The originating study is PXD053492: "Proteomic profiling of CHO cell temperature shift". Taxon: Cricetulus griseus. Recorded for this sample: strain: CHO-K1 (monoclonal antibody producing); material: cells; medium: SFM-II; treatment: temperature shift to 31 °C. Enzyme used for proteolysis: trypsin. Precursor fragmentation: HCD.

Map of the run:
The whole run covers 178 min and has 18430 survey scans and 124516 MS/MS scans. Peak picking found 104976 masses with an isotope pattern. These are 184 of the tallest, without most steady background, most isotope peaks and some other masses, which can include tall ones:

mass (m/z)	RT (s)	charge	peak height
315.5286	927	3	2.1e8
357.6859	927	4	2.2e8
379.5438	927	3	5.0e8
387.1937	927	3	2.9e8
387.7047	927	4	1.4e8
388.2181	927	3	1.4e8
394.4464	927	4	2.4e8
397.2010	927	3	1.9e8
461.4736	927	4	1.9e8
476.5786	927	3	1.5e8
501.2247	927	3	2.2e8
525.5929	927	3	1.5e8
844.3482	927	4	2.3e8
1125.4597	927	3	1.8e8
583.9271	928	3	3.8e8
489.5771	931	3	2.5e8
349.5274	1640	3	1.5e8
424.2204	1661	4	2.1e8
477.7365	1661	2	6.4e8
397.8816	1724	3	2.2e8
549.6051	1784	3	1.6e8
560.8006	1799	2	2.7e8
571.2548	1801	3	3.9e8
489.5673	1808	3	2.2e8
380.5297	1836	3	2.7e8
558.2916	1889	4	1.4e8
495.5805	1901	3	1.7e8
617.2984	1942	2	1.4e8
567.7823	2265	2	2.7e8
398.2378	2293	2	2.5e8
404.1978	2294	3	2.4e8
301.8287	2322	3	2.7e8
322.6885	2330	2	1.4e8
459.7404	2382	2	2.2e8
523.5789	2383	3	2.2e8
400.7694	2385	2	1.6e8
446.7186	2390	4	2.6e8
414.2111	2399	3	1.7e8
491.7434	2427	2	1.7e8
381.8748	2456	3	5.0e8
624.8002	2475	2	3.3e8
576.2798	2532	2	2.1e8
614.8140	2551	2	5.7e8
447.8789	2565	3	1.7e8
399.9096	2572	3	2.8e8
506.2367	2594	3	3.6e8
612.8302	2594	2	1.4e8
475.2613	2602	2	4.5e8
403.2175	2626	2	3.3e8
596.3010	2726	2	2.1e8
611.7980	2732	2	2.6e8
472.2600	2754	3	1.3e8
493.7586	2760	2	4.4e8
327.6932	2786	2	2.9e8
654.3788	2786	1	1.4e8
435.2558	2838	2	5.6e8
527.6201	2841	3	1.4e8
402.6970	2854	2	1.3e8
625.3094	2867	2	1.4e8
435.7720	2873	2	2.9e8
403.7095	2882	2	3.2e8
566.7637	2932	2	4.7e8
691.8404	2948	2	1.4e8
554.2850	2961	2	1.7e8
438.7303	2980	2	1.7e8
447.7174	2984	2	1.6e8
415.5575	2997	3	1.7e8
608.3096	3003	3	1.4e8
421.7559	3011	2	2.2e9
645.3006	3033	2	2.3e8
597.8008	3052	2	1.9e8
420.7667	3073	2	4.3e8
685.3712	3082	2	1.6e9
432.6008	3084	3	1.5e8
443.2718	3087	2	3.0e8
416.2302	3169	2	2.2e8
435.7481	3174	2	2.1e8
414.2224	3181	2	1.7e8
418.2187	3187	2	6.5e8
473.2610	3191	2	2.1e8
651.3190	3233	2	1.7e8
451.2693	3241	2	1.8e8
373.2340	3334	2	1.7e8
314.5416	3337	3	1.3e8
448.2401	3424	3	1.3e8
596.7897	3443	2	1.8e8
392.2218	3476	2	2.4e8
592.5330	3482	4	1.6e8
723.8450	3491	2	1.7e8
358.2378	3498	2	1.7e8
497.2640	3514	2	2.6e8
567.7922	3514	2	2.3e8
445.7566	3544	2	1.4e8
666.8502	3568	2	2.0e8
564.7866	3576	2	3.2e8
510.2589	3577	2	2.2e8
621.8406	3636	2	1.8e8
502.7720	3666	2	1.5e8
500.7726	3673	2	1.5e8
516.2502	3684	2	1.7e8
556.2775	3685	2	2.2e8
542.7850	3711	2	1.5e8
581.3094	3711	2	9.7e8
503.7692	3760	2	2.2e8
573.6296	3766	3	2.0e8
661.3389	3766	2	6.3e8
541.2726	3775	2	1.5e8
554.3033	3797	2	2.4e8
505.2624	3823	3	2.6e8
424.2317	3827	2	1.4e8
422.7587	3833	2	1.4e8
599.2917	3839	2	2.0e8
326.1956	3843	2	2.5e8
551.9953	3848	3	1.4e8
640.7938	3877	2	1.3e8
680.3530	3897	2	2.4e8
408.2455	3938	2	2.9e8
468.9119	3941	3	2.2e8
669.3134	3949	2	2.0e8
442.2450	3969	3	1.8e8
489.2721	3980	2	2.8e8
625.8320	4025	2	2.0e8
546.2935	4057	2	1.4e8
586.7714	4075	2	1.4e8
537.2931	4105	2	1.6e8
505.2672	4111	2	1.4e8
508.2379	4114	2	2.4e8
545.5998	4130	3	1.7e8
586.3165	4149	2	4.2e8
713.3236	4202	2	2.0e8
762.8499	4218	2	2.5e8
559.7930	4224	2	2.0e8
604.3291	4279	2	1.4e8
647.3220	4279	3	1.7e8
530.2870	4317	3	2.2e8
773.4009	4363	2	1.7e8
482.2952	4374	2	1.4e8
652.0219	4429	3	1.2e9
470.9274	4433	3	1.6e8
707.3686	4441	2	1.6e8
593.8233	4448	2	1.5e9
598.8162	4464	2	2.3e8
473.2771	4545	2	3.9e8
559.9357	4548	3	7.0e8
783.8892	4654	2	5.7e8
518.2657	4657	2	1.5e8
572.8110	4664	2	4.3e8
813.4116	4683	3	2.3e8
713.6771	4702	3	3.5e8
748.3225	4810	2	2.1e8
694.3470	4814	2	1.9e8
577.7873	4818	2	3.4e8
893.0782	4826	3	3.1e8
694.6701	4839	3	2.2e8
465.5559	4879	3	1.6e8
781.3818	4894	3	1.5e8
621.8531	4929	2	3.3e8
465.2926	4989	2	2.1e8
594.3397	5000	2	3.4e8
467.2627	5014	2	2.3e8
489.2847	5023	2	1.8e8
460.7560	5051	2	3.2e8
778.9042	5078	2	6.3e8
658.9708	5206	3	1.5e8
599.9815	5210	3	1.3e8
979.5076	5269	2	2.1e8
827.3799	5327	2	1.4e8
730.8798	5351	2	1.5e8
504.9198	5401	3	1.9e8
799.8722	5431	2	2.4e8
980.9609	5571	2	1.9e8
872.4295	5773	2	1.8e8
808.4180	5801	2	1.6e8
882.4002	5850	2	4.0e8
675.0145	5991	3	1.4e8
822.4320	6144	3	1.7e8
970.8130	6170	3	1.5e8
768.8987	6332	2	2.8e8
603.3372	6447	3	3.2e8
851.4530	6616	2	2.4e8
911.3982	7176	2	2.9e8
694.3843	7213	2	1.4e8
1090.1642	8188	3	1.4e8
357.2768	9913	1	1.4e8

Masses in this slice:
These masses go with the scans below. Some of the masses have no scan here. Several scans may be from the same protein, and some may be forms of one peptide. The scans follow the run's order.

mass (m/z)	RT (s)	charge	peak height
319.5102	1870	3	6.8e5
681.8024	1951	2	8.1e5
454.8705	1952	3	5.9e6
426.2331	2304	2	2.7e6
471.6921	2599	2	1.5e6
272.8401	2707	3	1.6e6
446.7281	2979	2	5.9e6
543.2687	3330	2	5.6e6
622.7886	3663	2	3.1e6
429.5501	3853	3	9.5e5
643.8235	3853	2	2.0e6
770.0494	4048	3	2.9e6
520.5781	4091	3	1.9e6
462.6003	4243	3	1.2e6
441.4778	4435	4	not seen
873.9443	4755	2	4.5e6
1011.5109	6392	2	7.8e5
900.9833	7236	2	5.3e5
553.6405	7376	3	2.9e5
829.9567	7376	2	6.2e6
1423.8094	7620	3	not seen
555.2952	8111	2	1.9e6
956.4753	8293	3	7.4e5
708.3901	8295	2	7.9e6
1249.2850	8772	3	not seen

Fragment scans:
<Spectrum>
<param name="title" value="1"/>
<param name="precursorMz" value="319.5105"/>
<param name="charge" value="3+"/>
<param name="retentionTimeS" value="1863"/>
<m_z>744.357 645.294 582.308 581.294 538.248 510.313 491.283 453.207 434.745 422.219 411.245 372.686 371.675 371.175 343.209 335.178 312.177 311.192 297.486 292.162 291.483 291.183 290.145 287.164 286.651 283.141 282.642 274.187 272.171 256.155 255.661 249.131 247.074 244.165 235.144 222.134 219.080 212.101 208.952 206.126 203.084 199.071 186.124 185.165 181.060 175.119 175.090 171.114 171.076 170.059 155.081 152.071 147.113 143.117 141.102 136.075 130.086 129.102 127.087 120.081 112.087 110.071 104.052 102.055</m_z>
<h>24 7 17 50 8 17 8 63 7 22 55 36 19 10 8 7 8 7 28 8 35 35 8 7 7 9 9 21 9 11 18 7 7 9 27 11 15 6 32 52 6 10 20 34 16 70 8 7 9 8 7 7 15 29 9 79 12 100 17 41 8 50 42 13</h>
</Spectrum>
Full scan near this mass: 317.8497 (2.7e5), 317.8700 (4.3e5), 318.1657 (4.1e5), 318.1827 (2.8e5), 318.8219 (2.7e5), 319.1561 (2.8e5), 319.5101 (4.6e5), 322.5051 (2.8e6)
Ranking:
  LVYKYDR (99%)
Protein: Elongator complex protein 1 (Elp1, G3H9F5)
Fragment assignments: 112.09 [imm. R-NH3] | 136.08 [imm. Y] | 175.12 [y1] | 185.17 [a2] | 282.64 [y4-NH3^2] | 290.15 [y2] | 372.69 [y5^2] | 422.22 [y6^2] | 453.21 [y3] | 581.29 [y4] | 744.36 [y5]

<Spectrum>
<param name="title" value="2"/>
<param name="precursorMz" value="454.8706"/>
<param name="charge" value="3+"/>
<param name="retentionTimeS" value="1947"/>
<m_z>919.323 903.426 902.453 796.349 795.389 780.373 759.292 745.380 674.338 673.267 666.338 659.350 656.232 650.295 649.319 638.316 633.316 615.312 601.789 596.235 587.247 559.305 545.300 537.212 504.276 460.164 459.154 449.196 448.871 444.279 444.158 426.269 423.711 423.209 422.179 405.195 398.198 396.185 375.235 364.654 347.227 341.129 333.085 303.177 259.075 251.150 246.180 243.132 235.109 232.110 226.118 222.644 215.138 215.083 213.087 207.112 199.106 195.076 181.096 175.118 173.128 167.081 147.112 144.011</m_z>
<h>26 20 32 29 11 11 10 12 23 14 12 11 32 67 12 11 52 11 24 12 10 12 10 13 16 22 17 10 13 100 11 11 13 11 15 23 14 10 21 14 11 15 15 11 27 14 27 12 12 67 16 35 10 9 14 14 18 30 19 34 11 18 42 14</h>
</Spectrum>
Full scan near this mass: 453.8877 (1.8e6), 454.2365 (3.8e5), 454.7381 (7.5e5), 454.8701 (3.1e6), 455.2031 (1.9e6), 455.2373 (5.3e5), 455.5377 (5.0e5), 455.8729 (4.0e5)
Ranking:
  C(cam)GDKPDMDPTVK (99%)
Protein: Elongator complex protein 1 (Elp1, G3H9F5)
Fragment assignments: 147.11 [y1] | 222.64 [y4^2] | 246.18 [y2] | 333.09 [b3] | 347.23 [y3] | 426.27 [y4-H2O] | 444.28 [y4] | 448.87 [parent-H2O^3] | 449.20 [parent-NH3^3] | 459.15 [internal PDMD] | 460.16 [b8^2] | 559.31 [y5] | 601.79 [y11^2] | 656.23 [b6-NH3] | 919.32 [b8]

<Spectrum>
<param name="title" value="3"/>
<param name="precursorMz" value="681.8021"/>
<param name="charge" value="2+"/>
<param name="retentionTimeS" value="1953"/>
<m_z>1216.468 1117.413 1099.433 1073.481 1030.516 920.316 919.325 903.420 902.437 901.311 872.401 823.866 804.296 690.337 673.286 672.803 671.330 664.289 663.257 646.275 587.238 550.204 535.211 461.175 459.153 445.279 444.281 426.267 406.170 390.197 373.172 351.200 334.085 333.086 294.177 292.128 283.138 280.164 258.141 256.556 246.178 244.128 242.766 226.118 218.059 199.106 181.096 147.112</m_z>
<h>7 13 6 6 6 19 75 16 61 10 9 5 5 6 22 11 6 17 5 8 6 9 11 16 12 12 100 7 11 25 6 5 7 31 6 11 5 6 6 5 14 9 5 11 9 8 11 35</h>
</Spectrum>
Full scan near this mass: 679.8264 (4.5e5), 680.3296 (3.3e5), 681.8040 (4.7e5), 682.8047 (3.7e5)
The same neutral mass as scan 2, in a different charge state and at about the same time. The peaks in common include that scan's b3, b8, y1, y2 and y4.
Ranking:
  C(cam)GDKPDMDPTVK (99%)
Protein: Elongator complex protein 1 (Elp1, G3H9F5)
Fragment assignments: 147.11 [y1] | 181.10 [internal PT-H2O] | 199.11 [internal PT] | 218.06 [b2] | 244.13 [internal DK] | 246.18 [y2] | 333.09 [b3] | 426.27 [y4-H2O] | 444.28 [y4] | 459.15 [internal PDMD] | 461.18 [b4] | 550.20 [b10-H2O^2] | 672.80 [parent-H2O^2] | 673.29 [parent-NH3^2] | 690.34 [y6] | 804.30 [b7] | 901.31 [b8-H2O] | 902.44 [y8] | 919.33 [b8] | 1030.52 [y9] | 1099.43 [b10-H2O] | 1117.41 [b10] | 1216.47 [b11]

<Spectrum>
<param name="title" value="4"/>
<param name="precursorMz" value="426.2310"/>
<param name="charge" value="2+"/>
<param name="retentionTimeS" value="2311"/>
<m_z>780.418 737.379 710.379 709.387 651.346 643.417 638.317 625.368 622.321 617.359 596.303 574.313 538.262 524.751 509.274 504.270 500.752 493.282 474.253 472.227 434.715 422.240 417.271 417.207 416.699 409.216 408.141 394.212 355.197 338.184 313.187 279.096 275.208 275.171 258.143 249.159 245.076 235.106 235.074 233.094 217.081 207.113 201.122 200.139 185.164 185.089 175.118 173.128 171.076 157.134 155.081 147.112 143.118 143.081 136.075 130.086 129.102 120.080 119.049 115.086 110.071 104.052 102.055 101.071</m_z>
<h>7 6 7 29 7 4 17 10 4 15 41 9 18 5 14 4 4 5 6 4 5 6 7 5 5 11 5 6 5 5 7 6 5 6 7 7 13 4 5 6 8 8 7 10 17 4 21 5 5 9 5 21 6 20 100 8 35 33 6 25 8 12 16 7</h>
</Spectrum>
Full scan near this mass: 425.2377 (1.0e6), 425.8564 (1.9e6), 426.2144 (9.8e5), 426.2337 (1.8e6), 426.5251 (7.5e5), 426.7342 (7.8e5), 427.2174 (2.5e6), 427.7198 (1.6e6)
Ranking:
  AALSSFQK (99%)
Protein: COP9 signalosome complex subunit 2 (H671_6g15681, A0A061HZ28)
Fragment assignments: 101.07 [imm. Q] | 115.09 [a2] | 120.08 [imm. F] | 129.10 [y1-H2O] | 130.09 [y1-NH3] | 143.08 [b2] | 147.11 [y1] | 258.14 [y2-NH3] | 275.17 [y2] | 355.20 [y6^2] | 422.24 [y3] | 509.27 [y4] | 596.30 [y5] | 709.39 [y6] | 780.42 [y7]

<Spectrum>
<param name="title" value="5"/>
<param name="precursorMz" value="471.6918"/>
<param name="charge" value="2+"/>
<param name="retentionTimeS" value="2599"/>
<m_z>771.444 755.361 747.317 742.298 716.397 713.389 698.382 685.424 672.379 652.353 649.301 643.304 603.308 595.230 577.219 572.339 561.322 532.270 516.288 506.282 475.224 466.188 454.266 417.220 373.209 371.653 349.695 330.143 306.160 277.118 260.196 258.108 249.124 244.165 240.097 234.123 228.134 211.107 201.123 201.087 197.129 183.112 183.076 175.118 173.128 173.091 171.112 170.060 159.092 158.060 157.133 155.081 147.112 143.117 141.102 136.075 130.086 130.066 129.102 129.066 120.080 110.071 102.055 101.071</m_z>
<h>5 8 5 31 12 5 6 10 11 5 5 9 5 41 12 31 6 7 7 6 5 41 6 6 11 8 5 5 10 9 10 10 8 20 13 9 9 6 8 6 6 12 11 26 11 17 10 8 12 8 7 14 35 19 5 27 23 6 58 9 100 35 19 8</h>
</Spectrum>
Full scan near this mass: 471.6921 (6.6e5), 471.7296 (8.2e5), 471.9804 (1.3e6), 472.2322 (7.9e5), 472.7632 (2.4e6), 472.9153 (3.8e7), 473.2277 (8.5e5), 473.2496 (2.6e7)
Ranking:
  EAFEC(cam)MR (99%)
Protein: Elongator complex protein 1 (Elp1, G3H9F5)
Fragment assignments: 102.06 [a1] | 120.08 [imm. F] | 173.09 [a2] | 175.12 [y1] | 183.08 [b2-H2O] | 201.09 [b2] | 306.16 [y2] | 330.14 [b3-H2O] | 371.65 [y5^2] | 466.19 [y3] | 577.22 [y4-H2O] | 595.23 [y4] | 742.30 [y5]

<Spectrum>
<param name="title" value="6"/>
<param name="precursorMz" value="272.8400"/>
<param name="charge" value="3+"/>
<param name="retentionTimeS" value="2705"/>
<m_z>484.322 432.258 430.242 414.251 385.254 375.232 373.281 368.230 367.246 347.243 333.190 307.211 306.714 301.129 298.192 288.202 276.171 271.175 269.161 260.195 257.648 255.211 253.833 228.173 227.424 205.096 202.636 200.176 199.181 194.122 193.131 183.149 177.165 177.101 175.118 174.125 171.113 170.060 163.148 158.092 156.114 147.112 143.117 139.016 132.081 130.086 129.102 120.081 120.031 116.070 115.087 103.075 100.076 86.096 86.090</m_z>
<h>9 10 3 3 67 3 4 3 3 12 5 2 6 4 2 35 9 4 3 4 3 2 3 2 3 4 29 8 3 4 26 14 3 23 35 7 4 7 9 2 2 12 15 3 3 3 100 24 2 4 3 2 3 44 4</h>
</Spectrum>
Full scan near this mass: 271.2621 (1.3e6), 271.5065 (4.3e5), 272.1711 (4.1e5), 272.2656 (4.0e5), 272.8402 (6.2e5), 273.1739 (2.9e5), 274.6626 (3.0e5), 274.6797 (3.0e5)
Ranking:
  GFKVPLR (98%)
Protein: Elongator complex protein 1 (Elp1, G3H9F5)
Fragment assignments: 86.10 [imm. L/I] | 120.08 [imm. F] | 158.09 [y1-NH3] | 175.12 [y1] | 177.10 [a2] | 193.13 [y3^2] | 205.10 [b2] | 253.83 [y6^3] | 271.18 [y2-NH3] | 276.17 [internal FK] | 288.20 [y2] | 306.71 [y5^2] | 333.19 [b3] | 367.25 [y3-H2O] | 368.23 [y3-NH3] | 385.25 [y3] | 414.25 [b4-H2O] | 432.26 [b4] | 484.32 [y4]

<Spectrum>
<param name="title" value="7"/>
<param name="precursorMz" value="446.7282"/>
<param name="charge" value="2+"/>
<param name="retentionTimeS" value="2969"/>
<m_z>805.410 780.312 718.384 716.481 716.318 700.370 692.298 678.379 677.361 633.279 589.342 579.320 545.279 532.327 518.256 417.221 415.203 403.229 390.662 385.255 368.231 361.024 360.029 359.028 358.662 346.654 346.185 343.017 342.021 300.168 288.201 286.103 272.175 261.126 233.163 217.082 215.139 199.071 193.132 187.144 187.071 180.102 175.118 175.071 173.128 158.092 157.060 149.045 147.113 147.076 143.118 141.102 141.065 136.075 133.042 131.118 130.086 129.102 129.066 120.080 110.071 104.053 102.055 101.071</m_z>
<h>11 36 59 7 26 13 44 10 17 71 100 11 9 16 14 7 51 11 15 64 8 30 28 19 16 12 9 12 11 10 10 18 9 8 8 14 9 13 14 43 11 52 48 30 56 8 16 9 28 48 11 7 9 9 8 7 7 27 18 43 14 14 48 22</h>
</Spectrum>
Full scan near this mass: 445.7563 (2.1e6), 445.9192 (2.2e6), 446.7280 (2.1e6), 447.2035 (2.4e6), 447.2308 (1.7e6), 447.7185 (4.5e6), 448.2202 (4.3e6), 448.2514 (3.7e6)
Ranking:
  SSEGFPIR (99%)
Protein: Elongator complex protein 1 (Elp1, G3H9F5)
Fragment assignments: 102.06 [imm. E] | 120.08 [imm. F] | 147.08 [a2] | 157.06 [b2-H2O] | 158.09 [y1-NH3] | 175.07 [b2] | 175.12 [y1] | 286.10 [b3-H2O] | 288.20 [y2] | 368.23 [y3-NH3] | 385.26 [y3] | 532.33 [y4] | 589.34 [y5] | 700.37 [y6-H2O] | 718.38 [y6] | 805.41 [y7]
Further peaks fit a co-eluting peptide: LM(ox)DDLDR [z=2] - 261.13 [b2] | 403.23 [y3] | 518.26 [y4] | 633.28 [y5] | 780.31 [y6]

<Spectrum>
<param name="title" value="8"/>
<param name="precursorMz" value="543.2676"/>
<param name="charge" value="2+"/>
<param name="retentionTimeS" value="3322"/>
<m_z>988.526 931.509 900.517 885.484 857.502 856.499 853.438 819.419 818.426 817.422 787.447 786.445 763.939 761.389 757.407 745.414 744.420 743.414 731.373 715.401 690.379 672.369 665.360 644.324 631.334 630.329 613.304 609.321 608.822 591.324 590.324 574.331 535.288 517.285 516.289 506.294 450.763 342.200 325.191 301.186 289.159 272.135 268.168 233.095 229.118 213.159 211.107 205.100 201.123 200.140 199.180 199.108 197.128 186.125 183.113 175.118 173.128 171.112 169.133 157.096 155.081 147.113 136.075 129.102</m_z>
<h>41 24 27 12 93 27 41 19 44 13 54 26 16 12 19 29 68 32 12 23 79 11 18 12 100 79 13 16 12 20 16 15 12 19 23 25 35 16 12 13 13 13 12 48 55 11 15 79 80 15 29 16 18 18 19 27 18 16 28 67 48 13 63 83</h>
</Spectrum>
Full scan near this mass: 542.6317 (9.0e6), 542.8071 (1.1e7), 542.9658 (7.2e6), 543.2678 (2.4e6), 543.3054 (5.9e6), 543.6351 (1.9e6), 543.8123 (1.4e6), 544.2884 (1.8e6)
Ranking:
  TMYPSPVYK (99%)
Protein: Elongator complex protein 1 (Elp1, G3H9F5)
Fragment assignments: 129.10 [y1-H2O] | 136.08 [imm. Y] | 147.11 [y1] | 205.10 [a2] | 233.10 [b2] | 506.29 [y4] | 672.37 [y6-H2O] | 690.38 [y6] | 853.44 [y7]

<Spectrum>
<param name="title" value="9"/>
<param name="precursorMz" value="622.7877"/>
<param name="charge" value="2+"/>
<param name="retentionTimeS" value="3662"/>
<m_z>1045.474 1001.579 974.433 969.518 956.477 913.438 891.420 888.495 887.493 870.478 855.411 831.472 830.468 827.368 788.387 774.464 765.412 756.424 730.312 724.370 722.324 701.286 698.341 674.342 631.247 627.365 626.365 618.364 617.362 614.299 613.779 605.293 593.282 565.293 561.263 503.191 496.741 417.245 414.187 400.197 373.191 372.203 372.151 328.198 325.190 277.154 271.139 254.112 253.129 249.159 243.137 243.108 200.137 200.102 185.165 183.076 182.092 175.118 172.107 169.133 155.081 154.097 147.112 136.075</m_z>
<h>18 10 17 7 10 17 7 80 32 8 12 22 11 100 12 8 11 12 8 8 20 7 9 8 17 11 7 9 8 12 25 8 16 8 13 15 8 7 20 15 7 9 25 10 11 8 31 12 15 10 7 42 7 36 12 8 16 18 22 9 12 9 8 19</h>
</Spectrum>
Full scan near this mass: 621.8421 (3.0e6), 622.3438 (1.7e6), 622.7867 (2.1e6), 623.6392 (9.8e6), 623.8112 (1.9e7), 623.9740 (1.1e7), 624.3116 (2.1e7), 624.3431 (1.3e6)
Ranking:
  QAAFPVQMHES (99%)
Protein: Elongator complex protein 1 (Elp1, G3H9F5)
Fragment assignments: 172.11 [a2] | 182.09 [b2-H2O] | 183.08 [b2-NH3] | 200.10 [b2] | 253.13 [b3-H2O] | 254.11 [b3-NH3] | 271.14 [b3] | 372.15 [y3] | 400.20 [b4-H2O] | 414.19 [y7^2] | 496.74 [b9-H2O^2] | 503.19 [y4] | 561.26 [b10-H2O^2] | 593.28 [internal PVQMH] | 613.78 [parent-H2O^2] | 631.25 [y5] | 722.32 [internal PVQMHE] | 724.37 [b7-H2O] | 730.31 [y6] | 827.37 [y7] | 855.41 [b8-H2O] | 974.43 [y8] | 1045.47 [y9]

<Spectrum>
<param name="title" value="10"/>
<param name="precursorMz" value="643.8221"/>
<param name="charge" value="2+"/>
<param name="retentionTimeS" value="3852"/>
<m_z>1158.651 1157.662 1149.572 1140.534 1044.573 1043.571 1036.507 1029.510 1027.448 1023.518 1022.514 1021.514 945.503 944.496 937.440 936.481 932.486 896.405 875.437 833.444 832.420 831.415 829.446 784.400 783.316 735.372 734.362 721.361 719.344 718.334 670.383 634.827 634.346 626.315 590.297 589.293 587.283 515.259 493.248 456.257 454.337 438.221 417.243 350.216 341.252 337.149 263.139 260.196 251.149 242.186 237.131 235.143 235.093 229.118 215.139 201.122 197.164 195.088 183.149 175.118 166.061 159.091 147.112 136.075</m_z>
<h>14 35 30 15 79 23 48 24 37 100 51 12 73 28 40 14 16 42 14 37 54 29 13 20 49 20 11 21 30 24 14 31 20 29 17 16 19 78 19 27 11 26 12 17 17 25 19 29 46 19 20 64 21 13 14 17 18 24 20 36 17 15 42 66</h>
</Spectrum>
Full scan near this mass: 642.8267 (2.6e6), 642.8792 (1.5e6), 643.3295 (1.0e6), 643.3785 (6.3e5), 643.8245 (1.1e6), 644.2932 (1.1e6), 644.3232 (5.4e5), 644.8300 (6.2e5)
Ranking:
  HGDGSTLDIMLK (99%)
Protein: Importin subunit beta-1 (H671_7g18578, A0A061HXH9)
Fragment assignments: 147.11 [y1] | 195.09 [b2] | 260.20 [y2] | 417.24 [y7^2] | 634.83 [parent-H2O^2] | 783.32 [b8] | 896.41 [b9] | 1027.45 [b10] | 1140.53 [b11] | 1149.57 [y11]
Further peaks fit a co-eluting peptide: KLVIIEGDLER [z=2] - 175.12 [y1] | 242.19 [b2] | 341.25 [b3] | 454.34 [b4] | 589.29 [y5] | 718.33 [y6] | 831.42 [y7] | 944.50 [y8] | 1043.57 [y9]

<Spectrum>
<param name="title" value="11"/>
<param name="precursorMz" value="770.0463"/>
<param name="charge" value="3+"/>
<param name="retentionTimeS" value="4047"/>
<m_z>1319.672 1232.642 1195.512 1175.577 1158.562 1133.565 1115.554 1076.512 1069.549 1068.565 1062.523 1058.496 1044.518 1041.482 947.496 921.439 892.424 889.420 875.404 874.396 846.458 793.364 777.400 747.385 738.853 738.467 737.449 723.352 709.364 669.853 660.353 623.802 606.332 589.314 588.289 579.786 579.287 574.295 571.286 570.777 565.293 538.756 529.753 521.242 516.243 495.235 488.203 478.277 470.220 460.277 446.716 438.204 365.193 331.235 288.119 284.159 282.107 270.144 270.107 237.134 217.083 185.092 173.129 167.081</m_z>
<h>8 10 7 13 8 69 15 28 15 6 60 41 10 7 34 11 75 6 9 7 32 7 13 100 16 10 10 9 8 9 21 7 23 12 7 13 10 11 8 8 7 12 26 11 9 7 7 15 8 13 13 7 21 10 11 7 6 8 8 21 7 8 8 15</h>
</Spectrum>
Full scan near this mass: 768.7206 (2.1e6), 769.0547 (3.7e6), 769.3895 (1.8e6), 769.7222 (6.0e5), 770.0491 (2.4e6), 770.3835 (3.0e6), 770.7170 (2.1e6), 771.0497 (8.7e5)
Ranking:
  VHQLQGNDPSVADTVSAEEALK (99%)
Protein: Elongator complex protein 1 (Elp1, G3H9F5)
Fragment assignments: 167.08 [internal PS-H2O] | 185.09 [internal PS] | 217.08 [internal DT] | 237.13 [b2] | 270.11 [internal ADT-H2O] | 284.16 [internal PSV] | 288.12 [internal ADT] | 331.24 [y3] | 365.19 [b3] | 438.20 [b8-NH3^2] | 446.72 [b8^2] | 460.28 [y4] | 470.22 [internal PSVAD] | 478.28 [b4] | 495.24 [b9^2] | 529.75 [b10-H2O^2] | 538.76 [b10^2] | 579.29 [b11-H2O^2] | 579.79 [b11-NH3^2] | 588.29 [b11^2] | 589.31 [y5] | 606.33 [b5] | 623.80 [b12^2] | 660.35 [y6] | 747.39 [y7] | 777.40 [b7] | 846.46 [y8] | 875.40 [b8-NH3] | 892.42 [b8] | 947.50 [y9] | 1044.52 [y10-H2O] | 1058.50 [b10-H2O] | 1062.52 [y10] | 1076.51 [b10] | 1115.55 [y11-H2O] | 1133.57 [y11] | 1158.56 [b11-NH3] | 1175.58 [b11] | 1232.64 [y12] | 1319.67 [y13]

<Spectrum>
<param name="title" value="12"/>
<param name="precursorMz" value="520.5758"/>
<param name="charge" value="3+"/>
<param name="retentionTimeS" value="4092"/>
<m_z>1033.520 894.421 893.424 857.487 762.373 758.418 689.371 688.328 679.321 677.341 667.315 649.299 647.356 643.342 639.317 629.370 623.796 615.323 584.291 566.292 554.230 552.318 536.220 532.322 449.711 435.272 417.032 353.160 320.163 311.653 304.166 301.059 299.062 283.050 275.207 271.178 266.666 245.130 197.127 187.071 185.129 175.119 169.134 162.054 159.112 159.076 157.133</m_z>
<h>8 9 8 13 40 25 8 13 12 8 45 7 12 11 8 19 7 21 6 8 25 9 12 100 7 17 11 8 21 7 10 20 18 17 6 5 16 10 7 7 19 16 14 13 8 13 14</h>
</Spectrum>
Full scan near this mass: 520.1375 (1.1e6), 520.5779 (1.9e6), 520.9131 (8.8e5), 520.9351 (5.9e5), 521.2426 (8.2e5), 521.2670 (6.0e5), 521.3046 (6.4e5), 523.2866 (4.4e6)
Ranking:
  TNHSNIMDDPFIR (99%)
Protein: COP9 signalosome complex subunit 2 (H671_6g15681, A0A061HZ28)
Fragment assignments: 175.12 [y1] | 245.13 [internal IM] | 266.67 [y4^2] | 271.18 [y2-NH3] | 353.16 [b3] | 435.27 [y3] | 532.32 [y4] | 536.22 [b5-H2O] | 554.23 [b5] | 639.32 [a6] | 647.36 [y5] | 649.30 [b6-H2O] | 667.32 [b6] | 762.37 [y6] | 893.42 [y7] | 894.42 [y7+i]

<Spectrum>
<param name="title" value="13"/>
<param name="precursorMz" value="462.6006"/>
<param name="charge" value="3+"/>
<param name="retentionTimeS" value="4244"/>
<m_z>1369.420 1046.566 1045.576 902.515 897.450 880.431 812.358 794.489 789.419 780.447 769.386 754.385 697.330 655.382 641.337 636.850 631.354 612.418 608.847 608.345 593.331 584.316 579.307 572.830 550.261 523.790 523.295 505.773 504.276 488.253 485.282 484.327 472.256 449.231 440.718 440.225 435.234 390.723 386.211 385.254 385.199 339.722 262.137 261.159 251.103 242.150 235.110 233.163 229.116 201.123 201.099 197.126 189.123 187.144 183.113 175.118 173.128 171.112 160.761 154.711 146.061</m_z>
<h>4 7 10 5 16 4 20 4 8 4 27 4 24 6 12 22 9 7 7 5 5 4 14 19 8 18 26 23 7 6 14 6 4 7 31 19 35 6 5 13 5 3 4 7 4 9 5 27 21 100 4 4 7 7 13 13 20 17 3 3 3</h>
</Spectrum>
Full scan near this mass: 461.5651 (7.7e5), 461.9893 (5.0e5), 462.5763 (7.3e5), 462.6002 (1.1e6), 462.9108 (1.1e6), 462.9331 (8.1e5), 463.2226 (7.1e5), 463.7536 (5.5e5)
Relative to scan 6, this peptide measures about 569.28 Da heavier. Recurring here: scan 6's y1, y3 and y4.
Ranking:
  LGAVGGN(deam)GFKVPLR (90%)
Protein: Elongator complex protein 1 (Elp1, G3H9F5)
Fragment assignments: 171.11 [b2] | 175.12 [y1] | 242.15 [b3] | 385.25 [y3] | 484.33 [y4] | 523.30 [y10^2] | 572.83 [y11^2] | 608.35 [y12^2] | 608.85 [y12^2+i] | 612.42 [y5] | 636.85 [y13^2] | 1045.58 [y10]

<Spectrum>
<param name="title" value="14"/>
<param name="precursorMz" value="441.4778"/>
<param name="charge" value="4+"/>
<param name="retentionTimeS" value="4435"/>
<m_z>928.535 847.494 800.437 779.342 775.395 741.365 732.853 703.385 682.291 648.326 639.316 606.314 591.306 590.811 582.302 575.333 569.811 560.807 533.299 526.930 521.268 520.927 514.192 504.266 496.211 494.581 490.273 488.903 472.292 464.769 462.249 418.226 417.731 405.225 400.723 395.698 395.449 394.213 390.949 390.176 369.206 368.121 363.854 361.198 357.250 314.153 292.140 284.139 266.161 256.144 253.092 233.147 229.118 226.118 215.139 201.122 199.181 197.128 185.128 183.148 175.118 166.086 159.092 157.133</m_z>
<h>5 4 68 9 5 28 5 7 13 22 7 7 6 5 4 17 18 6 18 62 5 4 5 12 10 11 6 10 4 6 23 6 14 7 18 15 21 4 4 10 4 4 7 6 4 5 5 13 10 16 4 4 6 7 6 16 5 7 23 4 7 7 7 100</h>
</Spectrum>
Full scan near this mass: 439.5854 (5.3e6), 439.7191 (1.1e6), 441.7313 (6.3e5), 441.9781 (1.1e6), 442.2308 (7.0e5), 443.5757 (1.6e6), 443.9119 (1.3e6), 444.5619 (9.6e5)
Ranking:
  ALPWDDHKPQITWR (99%)
Protein: Elongator complex protein 1 (Elp1, G3H9F5)
Fragment assignments: 157.13 [a2] | 159.09 [imm. W] | 175.12 [y1] | 185.13 [b2] | 197.13 [internal IT-H2O] | 215.14 [internal IT] | 226.12 [internal PQ] | 253.09 [internal DH] | 256.14 [internal PW-CO] | 266.16 [internal HK] | 284.14 [internal PW] | 361.20 [y2] | 368.12 [internal DDH] | 394.21 [y9^3] | 395.45 [y12^4] | 395.70 [y12^4+i] | 400.72 [y6^2] | 462.25 [y3] | 464.77 [y7^2] | 494.58 [y11^3] | 496.21 [internal DDHK] | 514.19 [internal PWDD] | 526.93 [y12^3] | 533.30 [y8^2] | 575.33 [y4] | 582.30 [y9-NH3^2] | 590.81 [y9^2] | 639.32 [y10-H2O^2] | 648.33 [y10^2] | 703.39 [y5] | 732.85 [y11-NH3^2] | 741.37 [y11^2] | 779.34 [internal PWDDHK] | 800.44 [y6] | 928.54 [y7]

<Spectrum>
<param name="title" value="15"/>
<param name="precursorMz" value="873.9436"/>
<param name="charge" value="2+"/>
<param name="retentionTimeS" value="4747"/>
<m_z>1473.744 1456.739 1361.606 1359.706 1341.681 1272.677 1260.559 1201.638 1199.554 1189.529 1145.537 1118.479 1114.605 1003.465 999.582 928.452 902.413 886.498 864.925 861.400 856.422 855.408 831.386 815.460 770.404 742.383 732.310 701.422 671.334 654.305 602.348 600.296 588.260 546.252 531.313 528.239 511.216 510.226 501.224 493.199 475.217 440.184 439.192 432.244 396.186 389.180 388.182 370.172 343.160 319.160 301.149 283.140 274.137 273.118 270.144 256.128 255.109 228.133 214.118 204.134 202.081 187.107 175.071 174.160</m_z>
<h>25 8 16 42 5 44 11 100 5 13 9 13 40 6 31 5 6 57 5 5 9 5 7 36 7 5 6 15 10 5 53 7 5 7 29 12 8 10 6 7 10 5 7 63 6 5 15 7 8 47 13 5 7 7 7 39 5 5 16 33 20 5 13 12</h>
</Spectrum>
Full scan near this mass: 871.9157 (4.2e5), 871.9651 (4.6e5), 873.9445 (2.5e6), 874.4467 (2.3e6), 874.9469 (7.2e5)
Ranking:
  SSVNSASDLANVAVIDGK (99%)
Protein: Elongator complex protein 1 (Elp1, G3H9F5)
Fragment assignments: 175.07 [b2] | 187.11 [y2-NH3] | 202.08 [internal NS] | 204.13 [y2] | 214.12 [internal VN] | 255.11 [internal NSA-H2O] | 256.13 [b3-H2O] | 273.12 [internal NSA] | 274.14 [b3] | 301.15 [y3-H2O] | 319.16 [y3] | 370.17 [b4-H2O] | 388.18 [b4] | 432.24 [y4] | 475.22 [b5] | 528.24 [b6-H2O] | 531.31 [y5] | 546.25 [b6] | 602.35 [y6] | 701.42 [y7] | 815.46 [y8] | 861.40 [b9] | 886.50 [y9] | 999.58 [y10] | 1114.61 [y11] | 1145.54 [b12] | 1199.55 [b13-NH3] | 1201.64 [y12] | 1272.68 [y13] | 1359.71 [y14] | 1456.74 [y15-NH3] | 1473.74 [y15]

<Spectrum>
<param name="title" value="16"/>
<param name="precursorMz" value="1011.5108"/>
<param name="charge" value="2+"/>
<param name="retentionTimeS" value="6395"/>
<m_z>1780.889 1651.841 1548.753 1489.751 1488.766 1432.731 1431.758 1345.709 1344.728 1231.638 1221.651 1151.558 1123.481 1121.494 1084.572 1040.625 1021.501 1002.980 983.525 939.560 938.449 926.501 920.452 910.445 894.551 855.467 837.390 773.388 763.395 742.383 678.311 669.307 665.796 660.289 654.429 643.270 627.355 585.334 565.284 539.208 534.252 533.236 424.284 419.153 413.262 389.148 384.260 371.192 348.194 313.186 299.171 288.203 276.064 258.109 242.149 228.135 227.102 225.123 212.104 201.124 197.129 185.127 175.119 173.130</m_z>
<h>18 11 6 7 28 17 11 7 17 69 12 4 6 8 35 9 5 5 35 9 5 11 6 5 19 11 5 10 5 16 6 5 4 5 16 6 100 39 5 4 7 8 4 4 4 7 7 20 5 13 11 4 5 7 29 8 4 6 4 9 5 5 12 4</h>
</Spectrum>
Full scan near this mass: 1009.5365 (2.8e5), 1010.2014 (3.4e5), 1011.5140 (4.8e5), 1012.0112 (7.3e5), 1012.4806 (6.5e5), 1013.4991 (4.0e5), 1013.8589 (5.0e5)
Ranking:
  LQEYGSIFTGALDPNLQR (99%)
Protein: Putative WAS protein family-like protein (H671_2g6907, A0A061IDF0)
Fragment assignments: 173.13 [internal SI-CO] | 175.12 [y1] | 185.13 [internal AL] | 201.12 [internal SI] | 212.10 [internal PN] | 225.12 [b2-NH3] | 228.14 [internal NL] | 242.15 [b2] | 258.11 [internal QE] | 348.19 [internal SIF] | 371.19 [b3] | 534.25 [b4] | 627.36 [y5] | 678.31 [b6] | 742.38 [y6] | 773.39 [b7-H2O] | 855.47 [y7] | 920.45 [b8-H2O] | 926.50 [y8] | 983.53 [y9] | 1021.50 [b9-H2O] | 1084.57 [y10] | 1231.64 [y11] | 1344.73 [y12] | 1431.76 [y13] | 1488.77 [y14] | 1651.84 [y15] | 1780.89 [y16]

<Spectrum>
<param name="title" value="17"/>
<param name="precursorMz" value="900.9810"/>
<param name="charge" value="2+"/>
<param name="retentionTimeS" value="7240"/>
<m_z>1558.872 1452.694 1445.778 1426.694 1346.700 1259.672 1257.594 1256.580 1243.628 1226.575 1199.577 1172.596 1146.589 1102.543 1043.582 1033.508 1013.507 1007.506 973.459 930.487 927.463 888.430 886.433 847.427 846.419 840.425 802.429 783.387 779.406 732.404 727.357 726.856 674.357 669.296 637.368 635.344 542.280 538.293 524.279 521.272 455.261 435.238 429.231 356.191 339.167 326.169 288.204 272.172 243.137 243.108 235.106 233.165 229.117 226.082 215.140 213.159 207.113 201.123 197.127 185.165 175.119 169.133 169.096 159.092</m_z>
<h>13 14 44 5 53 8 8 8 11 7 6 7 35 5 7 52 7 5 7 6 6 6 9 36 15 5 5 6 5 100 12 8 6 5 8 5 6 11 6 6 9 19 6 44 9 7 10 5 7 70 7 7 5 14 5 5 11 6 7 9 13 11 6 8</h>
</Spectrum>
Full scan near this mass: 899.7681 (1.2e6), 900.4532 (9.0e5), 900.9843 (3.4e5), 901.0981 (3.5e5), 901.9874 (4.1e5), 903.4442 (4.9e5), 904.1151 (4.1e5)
Ranking:
  NQIVSLLWDPVTPYR (99%)
Protein: Elongator complex protein 1 (Elp1, G3H9F5)
Fragment assignments: 159.09 [imm. W] | 169.13 [internal PV-CO] | 175.12 [y1] | 185.17 [internal IV-CO] | 197.13 [internal PV] | 201.12 [internal SL] | 213.16 [internal IV] | 226.08 [b2-NH3] | 243.11 [b2] | 339.17 [b3-NH3] | 356.19 [b3] | 435.24 [y3] | 455.26 [b4] | 524.28 [b5-H2O] | 635.34 [y5] | 637.37 [b6-H2O] | 732.40 [y6] | 847.43 [y7] | 1033.51 [y8] | 1146.59 [y9] | 1259.67 [y10] | 1346.70 [y11] | 1445.78 [y12] | 1558.87 [y13]

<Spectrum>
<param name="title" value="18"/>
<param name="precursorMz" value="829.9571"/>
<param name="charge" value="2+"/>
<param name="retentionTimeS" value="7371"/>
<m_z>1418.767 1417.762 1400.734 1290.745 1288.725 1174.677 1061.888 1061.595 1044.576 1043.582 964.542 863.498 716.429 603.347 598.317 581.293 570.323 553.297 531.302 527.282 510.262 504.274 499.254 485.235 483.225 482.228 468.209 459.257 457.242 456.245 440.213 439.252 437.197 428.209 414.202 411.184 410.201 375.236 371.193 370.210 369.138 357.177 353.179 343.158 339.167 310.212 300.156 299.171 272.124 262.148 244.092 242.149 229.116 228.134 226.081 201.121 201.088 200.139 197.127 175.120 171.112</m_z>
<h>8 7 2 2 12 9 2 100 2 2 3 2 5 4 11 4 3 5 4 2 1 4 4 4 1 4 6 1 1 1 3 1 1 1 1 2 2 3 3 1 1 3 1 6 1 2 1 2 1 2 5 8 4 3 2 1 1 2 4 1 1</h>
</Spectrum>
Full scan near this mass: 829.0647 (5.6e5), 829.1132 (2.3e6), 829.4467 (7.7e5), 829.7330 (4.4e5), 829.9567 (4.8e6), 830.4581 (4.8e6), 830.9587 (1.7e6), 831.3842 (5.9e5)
Ranking:
  AAVENLPTFLVELSR (99%)
Protein: a variant or close relative of Importin subunit beta-1 (H671_7g18578, A0A061HXH9)
Fragment assignments: 171.11 [internal AV] | 175.12 [y1] | 200.14 [internal NL-CO] | 201.12 [internal LS] | 226.08 [internal EN-H2O] | 228.13 [internal NL] | 229.12 [internal VE] | 242.15 [b3] | 244.09 [internal EN] | 262.15 [y2] | 300.16 [internal AVE] | 339.17 [internal ENL-H2O] | 343.16 [internal VEN] | 353.18 [b4-H2O] | 357.18 [internal ENL] | 371.19 [b4] | 375.24 [y3] | 456.25 [internal VENL] | 457.24 [a5] | 459.26 [internal LPTF] | 468.21 [b5-NH3] | 485.24 [b5] | 504.27 [y4] | 531.30 [y9^2] | 570.32 [a6] | 581.29 [b6-NH3] | 598.32 [b6] | 603.35 [y5] | 716.43 [y6] | 863.50 [y7] | 964.54 [y8] | 1043.58 [y9-H2O] | 1044.58 [y9-NH3] | 1061.60 [y9] | 1174.68 [y10] | 1288.73 [y11] | 1400.73 [y12-NH3] | 1417.76 [y12] | 1418.77 [y12+i]

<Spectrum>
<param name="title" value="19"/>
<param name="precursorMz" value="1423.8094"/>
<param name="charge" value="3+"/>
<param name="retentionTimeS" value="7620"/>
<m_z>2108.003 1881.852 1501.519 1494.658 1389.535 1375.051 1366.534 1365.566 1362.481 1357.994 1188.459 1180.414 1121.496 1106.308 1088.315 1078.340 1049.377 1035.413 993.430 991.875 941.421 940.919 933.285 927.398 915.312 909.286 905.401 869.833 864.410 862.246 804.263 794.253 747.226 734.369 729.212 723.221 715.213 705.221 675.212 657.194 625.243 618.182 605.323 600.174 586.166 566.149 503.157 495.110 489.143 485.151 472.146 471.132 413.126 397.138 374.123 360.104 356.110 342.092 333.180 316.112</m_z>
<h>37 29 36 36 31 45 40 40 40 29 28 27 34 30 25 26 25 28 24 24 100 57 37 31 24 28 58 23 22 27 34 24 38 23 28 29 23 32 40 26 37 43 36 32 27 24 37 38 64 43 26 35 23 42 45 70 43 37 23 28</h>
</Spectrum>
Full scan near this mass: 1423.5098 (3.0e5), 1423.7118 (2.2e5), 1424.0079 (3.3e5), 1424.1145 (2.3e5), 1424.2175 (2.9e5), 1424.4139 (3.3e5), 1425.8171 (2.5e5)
Ranking: not identified

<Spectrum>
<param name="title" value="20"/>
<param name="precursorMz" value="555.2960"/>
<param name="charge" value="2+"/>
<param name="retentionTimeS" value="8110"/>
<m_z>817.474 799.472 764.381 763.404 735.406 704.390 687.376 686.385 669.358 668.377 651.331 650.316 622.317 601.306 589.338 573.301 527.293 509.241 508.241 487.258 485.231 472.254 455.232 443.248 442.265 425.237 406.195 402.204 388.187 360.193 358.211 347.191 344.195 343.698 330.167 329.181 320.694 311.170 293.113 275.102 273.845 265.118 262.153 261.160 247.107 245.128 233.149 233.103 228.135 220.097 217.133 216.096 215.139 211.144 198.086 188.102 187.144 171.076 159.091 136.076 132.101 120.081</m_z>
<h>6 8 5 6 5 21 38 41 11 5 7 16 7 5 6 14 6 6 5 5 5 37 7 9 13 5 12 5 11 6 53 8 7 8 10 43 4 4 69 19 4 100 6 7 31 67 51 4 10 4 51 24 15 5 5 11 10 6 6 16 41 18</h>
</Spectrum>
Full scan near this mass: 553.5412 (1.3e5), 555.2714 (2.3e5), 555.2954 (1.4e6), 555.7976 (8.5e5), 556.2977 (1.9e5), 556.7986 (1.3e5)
Ranking:
  EYLPFLNTL (99%)
Protein: Elongator complex protein 1 (Elp1, G3H9F5)
Fragment assignments: 120.08 [imm. F] | 132.10 [y1] | 136.08 [imm. Y] | 188.10 [internal NT-CO] | 198.09 [internal NT-H2O] | 211.14 [internal LP] | 215.14 [y2-H2O] | 216.10 [internal NT] | 217.13 [internal PF-CO] | 228.14 [internal LN] | 233.15 [y2] | 245.13 [internal PF] | 261.16 [internal FL] | 265.12 [a2] | 275.10 [b2-H2O] | 293.11 [b2] | 329.18 [y3-H2O] | 330.17 [y3-NH3] | 347.19 [y3] | 358.21 [internal LPF] | 388.19 [b3-H2O] | 406.20 [b3] | 442.27 [y4-H2O] | 443.25 [y4-NH3] | 472.25 [internal PFLN] | 485.23 [b4-H2O] | 573.30 [internal PFLNT] | 589.34 [y5-H2O] | 622.32 [a5] | 650.32 [b5] | 686.39 [y6-H2O] | 687.38 [y6-NH3] | 704.39 [y6] | 735.41 [a6] | 763.40 [b6] | 799.47 [y7-H2O] | 817.47 [y7]

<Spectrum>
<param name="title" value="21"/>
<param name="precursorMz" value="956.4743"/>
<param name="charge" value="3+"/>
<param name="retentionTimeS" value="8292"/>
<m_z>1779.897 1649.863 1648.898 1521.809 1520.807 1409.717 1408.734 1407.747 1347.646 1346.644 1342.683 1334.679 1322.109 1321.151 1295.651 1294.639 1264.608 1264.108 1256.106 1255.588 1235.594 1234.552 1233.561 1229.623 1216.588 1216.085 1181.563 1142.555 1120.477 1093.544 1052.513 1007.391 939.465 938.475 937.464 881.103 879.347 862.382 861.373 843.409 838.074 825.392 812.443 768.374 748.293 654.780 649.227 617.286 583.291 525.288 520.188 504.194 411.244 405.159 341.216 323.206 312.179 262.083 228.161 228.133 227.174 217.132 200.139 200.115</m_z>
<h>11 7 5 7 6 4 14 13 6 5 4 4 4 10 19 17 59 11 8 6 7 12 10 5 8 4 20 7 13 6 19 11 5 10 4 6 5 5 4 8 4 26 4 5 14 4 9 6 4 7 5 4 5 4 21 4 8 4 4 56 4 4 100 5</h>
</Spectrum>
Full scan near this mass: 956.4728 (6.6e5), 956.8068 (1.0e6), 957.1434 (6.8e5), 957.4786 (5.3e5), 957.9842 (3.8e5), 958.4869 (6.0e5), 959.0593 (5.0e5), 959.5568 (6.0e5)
Ranking:
  NILPFC(cam)DEVMQLLLENLGNENVHR (99%)
Protein: Importin subunit beta-1 (H671_7g18578, A0A061HXH9)
Fragment assignments: 200.14 [a2] | 227.17 [internal IL] | 228.13 [b2] | 312.18 [y2] | 323.21 [b3-H2O] | 341.22 [b3] | 405.16 [internal PFC(cam)] | 411.24 [y3] | 525.29 [y4] | 649.23 [internal PFC(cam)DE] | 748.29 [internal PFC(cam)DEV] | 768.37 [y6] | 825.39 [y7] | 938.48 [y8] | 1052.51 [y9] | 1181.56 [y10] | 1255.59 [y21-NH3^2] | 1264.11 [y21^2] | 1294.64 [y11] | 1295.65 [y11+i] | 1407.75 [y12] | 1520.81 [y13] | 1521.81 [y13+i] | 1648.90 [y14] | 1779.90 [y15]

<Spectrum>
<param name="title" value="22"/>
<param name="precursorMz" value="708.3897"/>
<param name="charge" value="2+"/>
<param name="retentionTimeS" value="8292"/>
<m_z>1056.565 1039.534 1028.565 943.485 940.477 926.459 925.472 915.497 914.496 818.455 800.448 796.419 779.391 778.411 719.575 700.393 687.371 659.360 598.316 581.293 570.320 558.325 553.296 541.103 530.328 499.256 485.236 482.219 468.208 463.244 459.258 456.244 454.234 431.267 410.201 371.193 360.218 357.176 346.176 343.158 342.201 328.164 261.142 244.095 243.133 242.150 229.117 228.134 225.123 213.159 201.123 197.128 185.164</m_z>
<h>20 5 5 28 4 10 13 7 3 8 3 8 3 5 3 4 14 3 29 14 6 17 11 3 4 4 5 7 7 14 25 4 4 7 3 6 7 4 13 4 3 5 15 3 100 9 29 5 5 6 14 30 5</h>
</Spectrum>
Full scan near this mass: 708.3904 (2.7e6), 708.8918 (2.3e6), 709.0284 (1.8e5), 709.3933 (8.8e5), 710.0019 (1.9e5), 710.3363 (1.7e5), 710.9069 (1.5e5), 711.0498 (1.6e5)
Against scan 18, the neutral mass is about 243.13 Da lighter. The peaks in common include that scan's b3, b4, b5 and b6. Moved by the same mass: that scan's y4 to 261.14 (y2 here), y5 to 360.22 (y3 here), y9 to 818.46 (y7 here).
Ranking:
  AAVENLPTFLVEL (99%)
Protein: a variant or close relative of Importin subunit beta-1 (H671_7g18578, A0A061HXH9)
Fragment assignments: 185.16 [internal LV-CO] | 201.12 [internal VE-CO] | 213.16 [internal LV] | 228.13 [internal NL] | 229.12 [internal VE] | 242.15 [b3] | 243.13 [y2-H2O] | 261.14 [y2] | 328.16 [internal PTF-H2O] | 342.20 [y3-H2O] | 343.16 [internal VEN] | 346.18 [internal PTF] | 357.18 [internal ENL] | 360.22 [y3] | 371.19 [b4] | 456.24 [internal VENL] | 459.26 [internal LPTF] | 468.21 [b5-NH3] | 485.24 [b5] | 558.33 [internal PTFLV] | 570.32 [a6] | 581.29 [b6-NH3] | 598.32 [b6] | 687.37 [internal PTFLVE] | 778.41 [b8-H2O] | 779.39 [b8-NH3] | 796.42 [b8] | 800.45 [y7-H2O] | 818.46 [y7] | 915.50 [a9] | 925.47 [b9-H2O] | 926.46 [b9-NH3] | 943.49 [b9] | 1028.57 [y9-NH3] | 1039.53 [b10-NH3] | 1056.57 [b10]

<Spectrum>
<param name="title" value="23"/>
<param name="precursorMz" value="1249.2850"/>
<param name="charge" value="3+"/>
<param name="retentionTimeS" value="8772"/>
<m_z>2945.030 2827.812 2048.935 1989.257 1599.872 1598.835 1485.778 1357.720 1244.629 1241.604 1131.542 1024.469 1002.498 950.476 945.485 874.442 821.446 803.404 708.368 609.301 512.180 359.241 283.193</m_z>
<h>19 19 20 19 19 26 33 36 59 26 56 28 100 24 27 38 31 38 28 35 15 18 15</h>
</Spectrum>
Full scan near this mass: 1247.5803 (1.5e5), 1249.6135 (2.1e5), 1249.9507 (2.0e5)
Ranking:
  HSEAAIVLEQYAQDYEEAVLQLLEGAAWEEALR at M+1 (99%)
Protein: Elongator complex protein 1 (Elp1, G3H9F5)
Fragment assignments: 359.24 [y3] | 609.30 [b6] | 708.37 [b7] | 803.40 [y6] | 821.45 [b8] | 874.44 [y7] | 945.49 [y8] | 950.48 [b9] | 1002.50 [y9] | 1024.47 [b18^2] | 1131.54 [y10] | 1241.60 [b11] | 1244.63 [y11] | 1357.72 [y12] | 1485.78 [y13] | 1598.84 [y14]

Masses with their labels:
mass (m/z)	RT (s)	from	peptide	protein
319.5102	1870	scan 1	LVYKYDR	Elp1
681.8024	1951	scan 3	C(cam)GDKPDMDPTVK	Elp1
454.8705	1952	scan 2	C(cam)GDKPDMDPTVK	Elp1
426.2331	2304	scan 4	AALSSFQK	COP9 signalosome complex subunit 2 (A0A061HZ28)
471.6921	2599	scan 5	EAFEC(cam)MR	Elp1
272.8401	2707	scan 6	GFKVPLR	Elp1
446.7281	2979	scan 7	SSEGFPIR	Elp1
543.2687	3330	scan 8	TMYPSPVYK	Elp1
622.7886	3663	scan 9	QAAFPVQMHES	Elp1
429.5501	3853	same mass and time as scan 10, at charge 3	HGDGSTLDIMLK	Importin subunit beta-1 (A0A061HXH9)
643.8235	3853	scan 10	HGDGSTLDIMLK	Importin subunit beta-1 (A0A061HXH9)
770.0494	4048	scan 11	VHQLQGNDPSVADTVSAEEALK	Elp1
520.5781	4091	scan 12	TNHSNIMDDPFIR	COP9 signalosome complex subunit 2 (A0A061HZ28)
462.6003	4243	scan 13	LGAVGGN(deam)GFKVPLR	Elp1
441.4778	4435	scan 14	ALPWDDHKPQITWR	Elp1
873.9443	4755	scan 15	SSVNSASDLANVAVIDGK	Elp1
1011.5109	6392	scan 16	LQEYGSIFTGALDPNLQR	Putative WAS protein family-like protein (A0A061IDF0)
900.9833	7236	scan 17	NQIVSLLWDPVTPYR	Elp1
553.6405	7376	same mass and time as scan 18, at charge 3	AAVENLPTFLVELSR	a variant or close relative of Importin subunit beta-1 (A0A061HXH9)
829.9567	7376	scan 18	AAVENLPTFLVELSR	a variant or close relative of Importin subunit beta-1 (A0A061HXH9)
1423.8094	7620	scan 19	not assigned	-
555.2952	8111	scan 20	EYLPFLNTL	Elp1
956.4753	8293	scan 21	NILPFC(cam)DEVMQLLLENLGNENVHR	Importin subunit beta-1 (A0A061HXH9)
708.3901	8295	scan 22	AAVENLPTFLVEL	a variant or close relative of Importin subunit beta-1 (A0A061HXH9)
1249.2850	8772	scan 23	HSEAAIVLEQYAQDYEEAVLQLLEGAAWEEALR at M+1	Elp1

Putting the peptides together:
- Scans 1, 2, 3, 5, 6, 7, 8, 9, 11, 13, 14, 15, 17, 20 and 23: 14 peptides of Elongator complex protein 1 (Elp1, G3H9F5). These scans cover residues 177-201, 344-358, 380-397, 453-478, 595-602, 740-746, 795-803, 858-879, 916-924 and 1062-1101 of its 1331 residues.
- Scans 4 and 12: 2 peptides of COP9 signalosome complex subunit 2 (H671_6g15681, A0A061HZ28). These scans cover residues 49-56 and 343-355 of its 454 residues.
- Scans 10, 18, 21 and 22: 4 peptides of Importin subunit beta-1 (H671_7g18578, A0A061HXH9) or of its close relatives.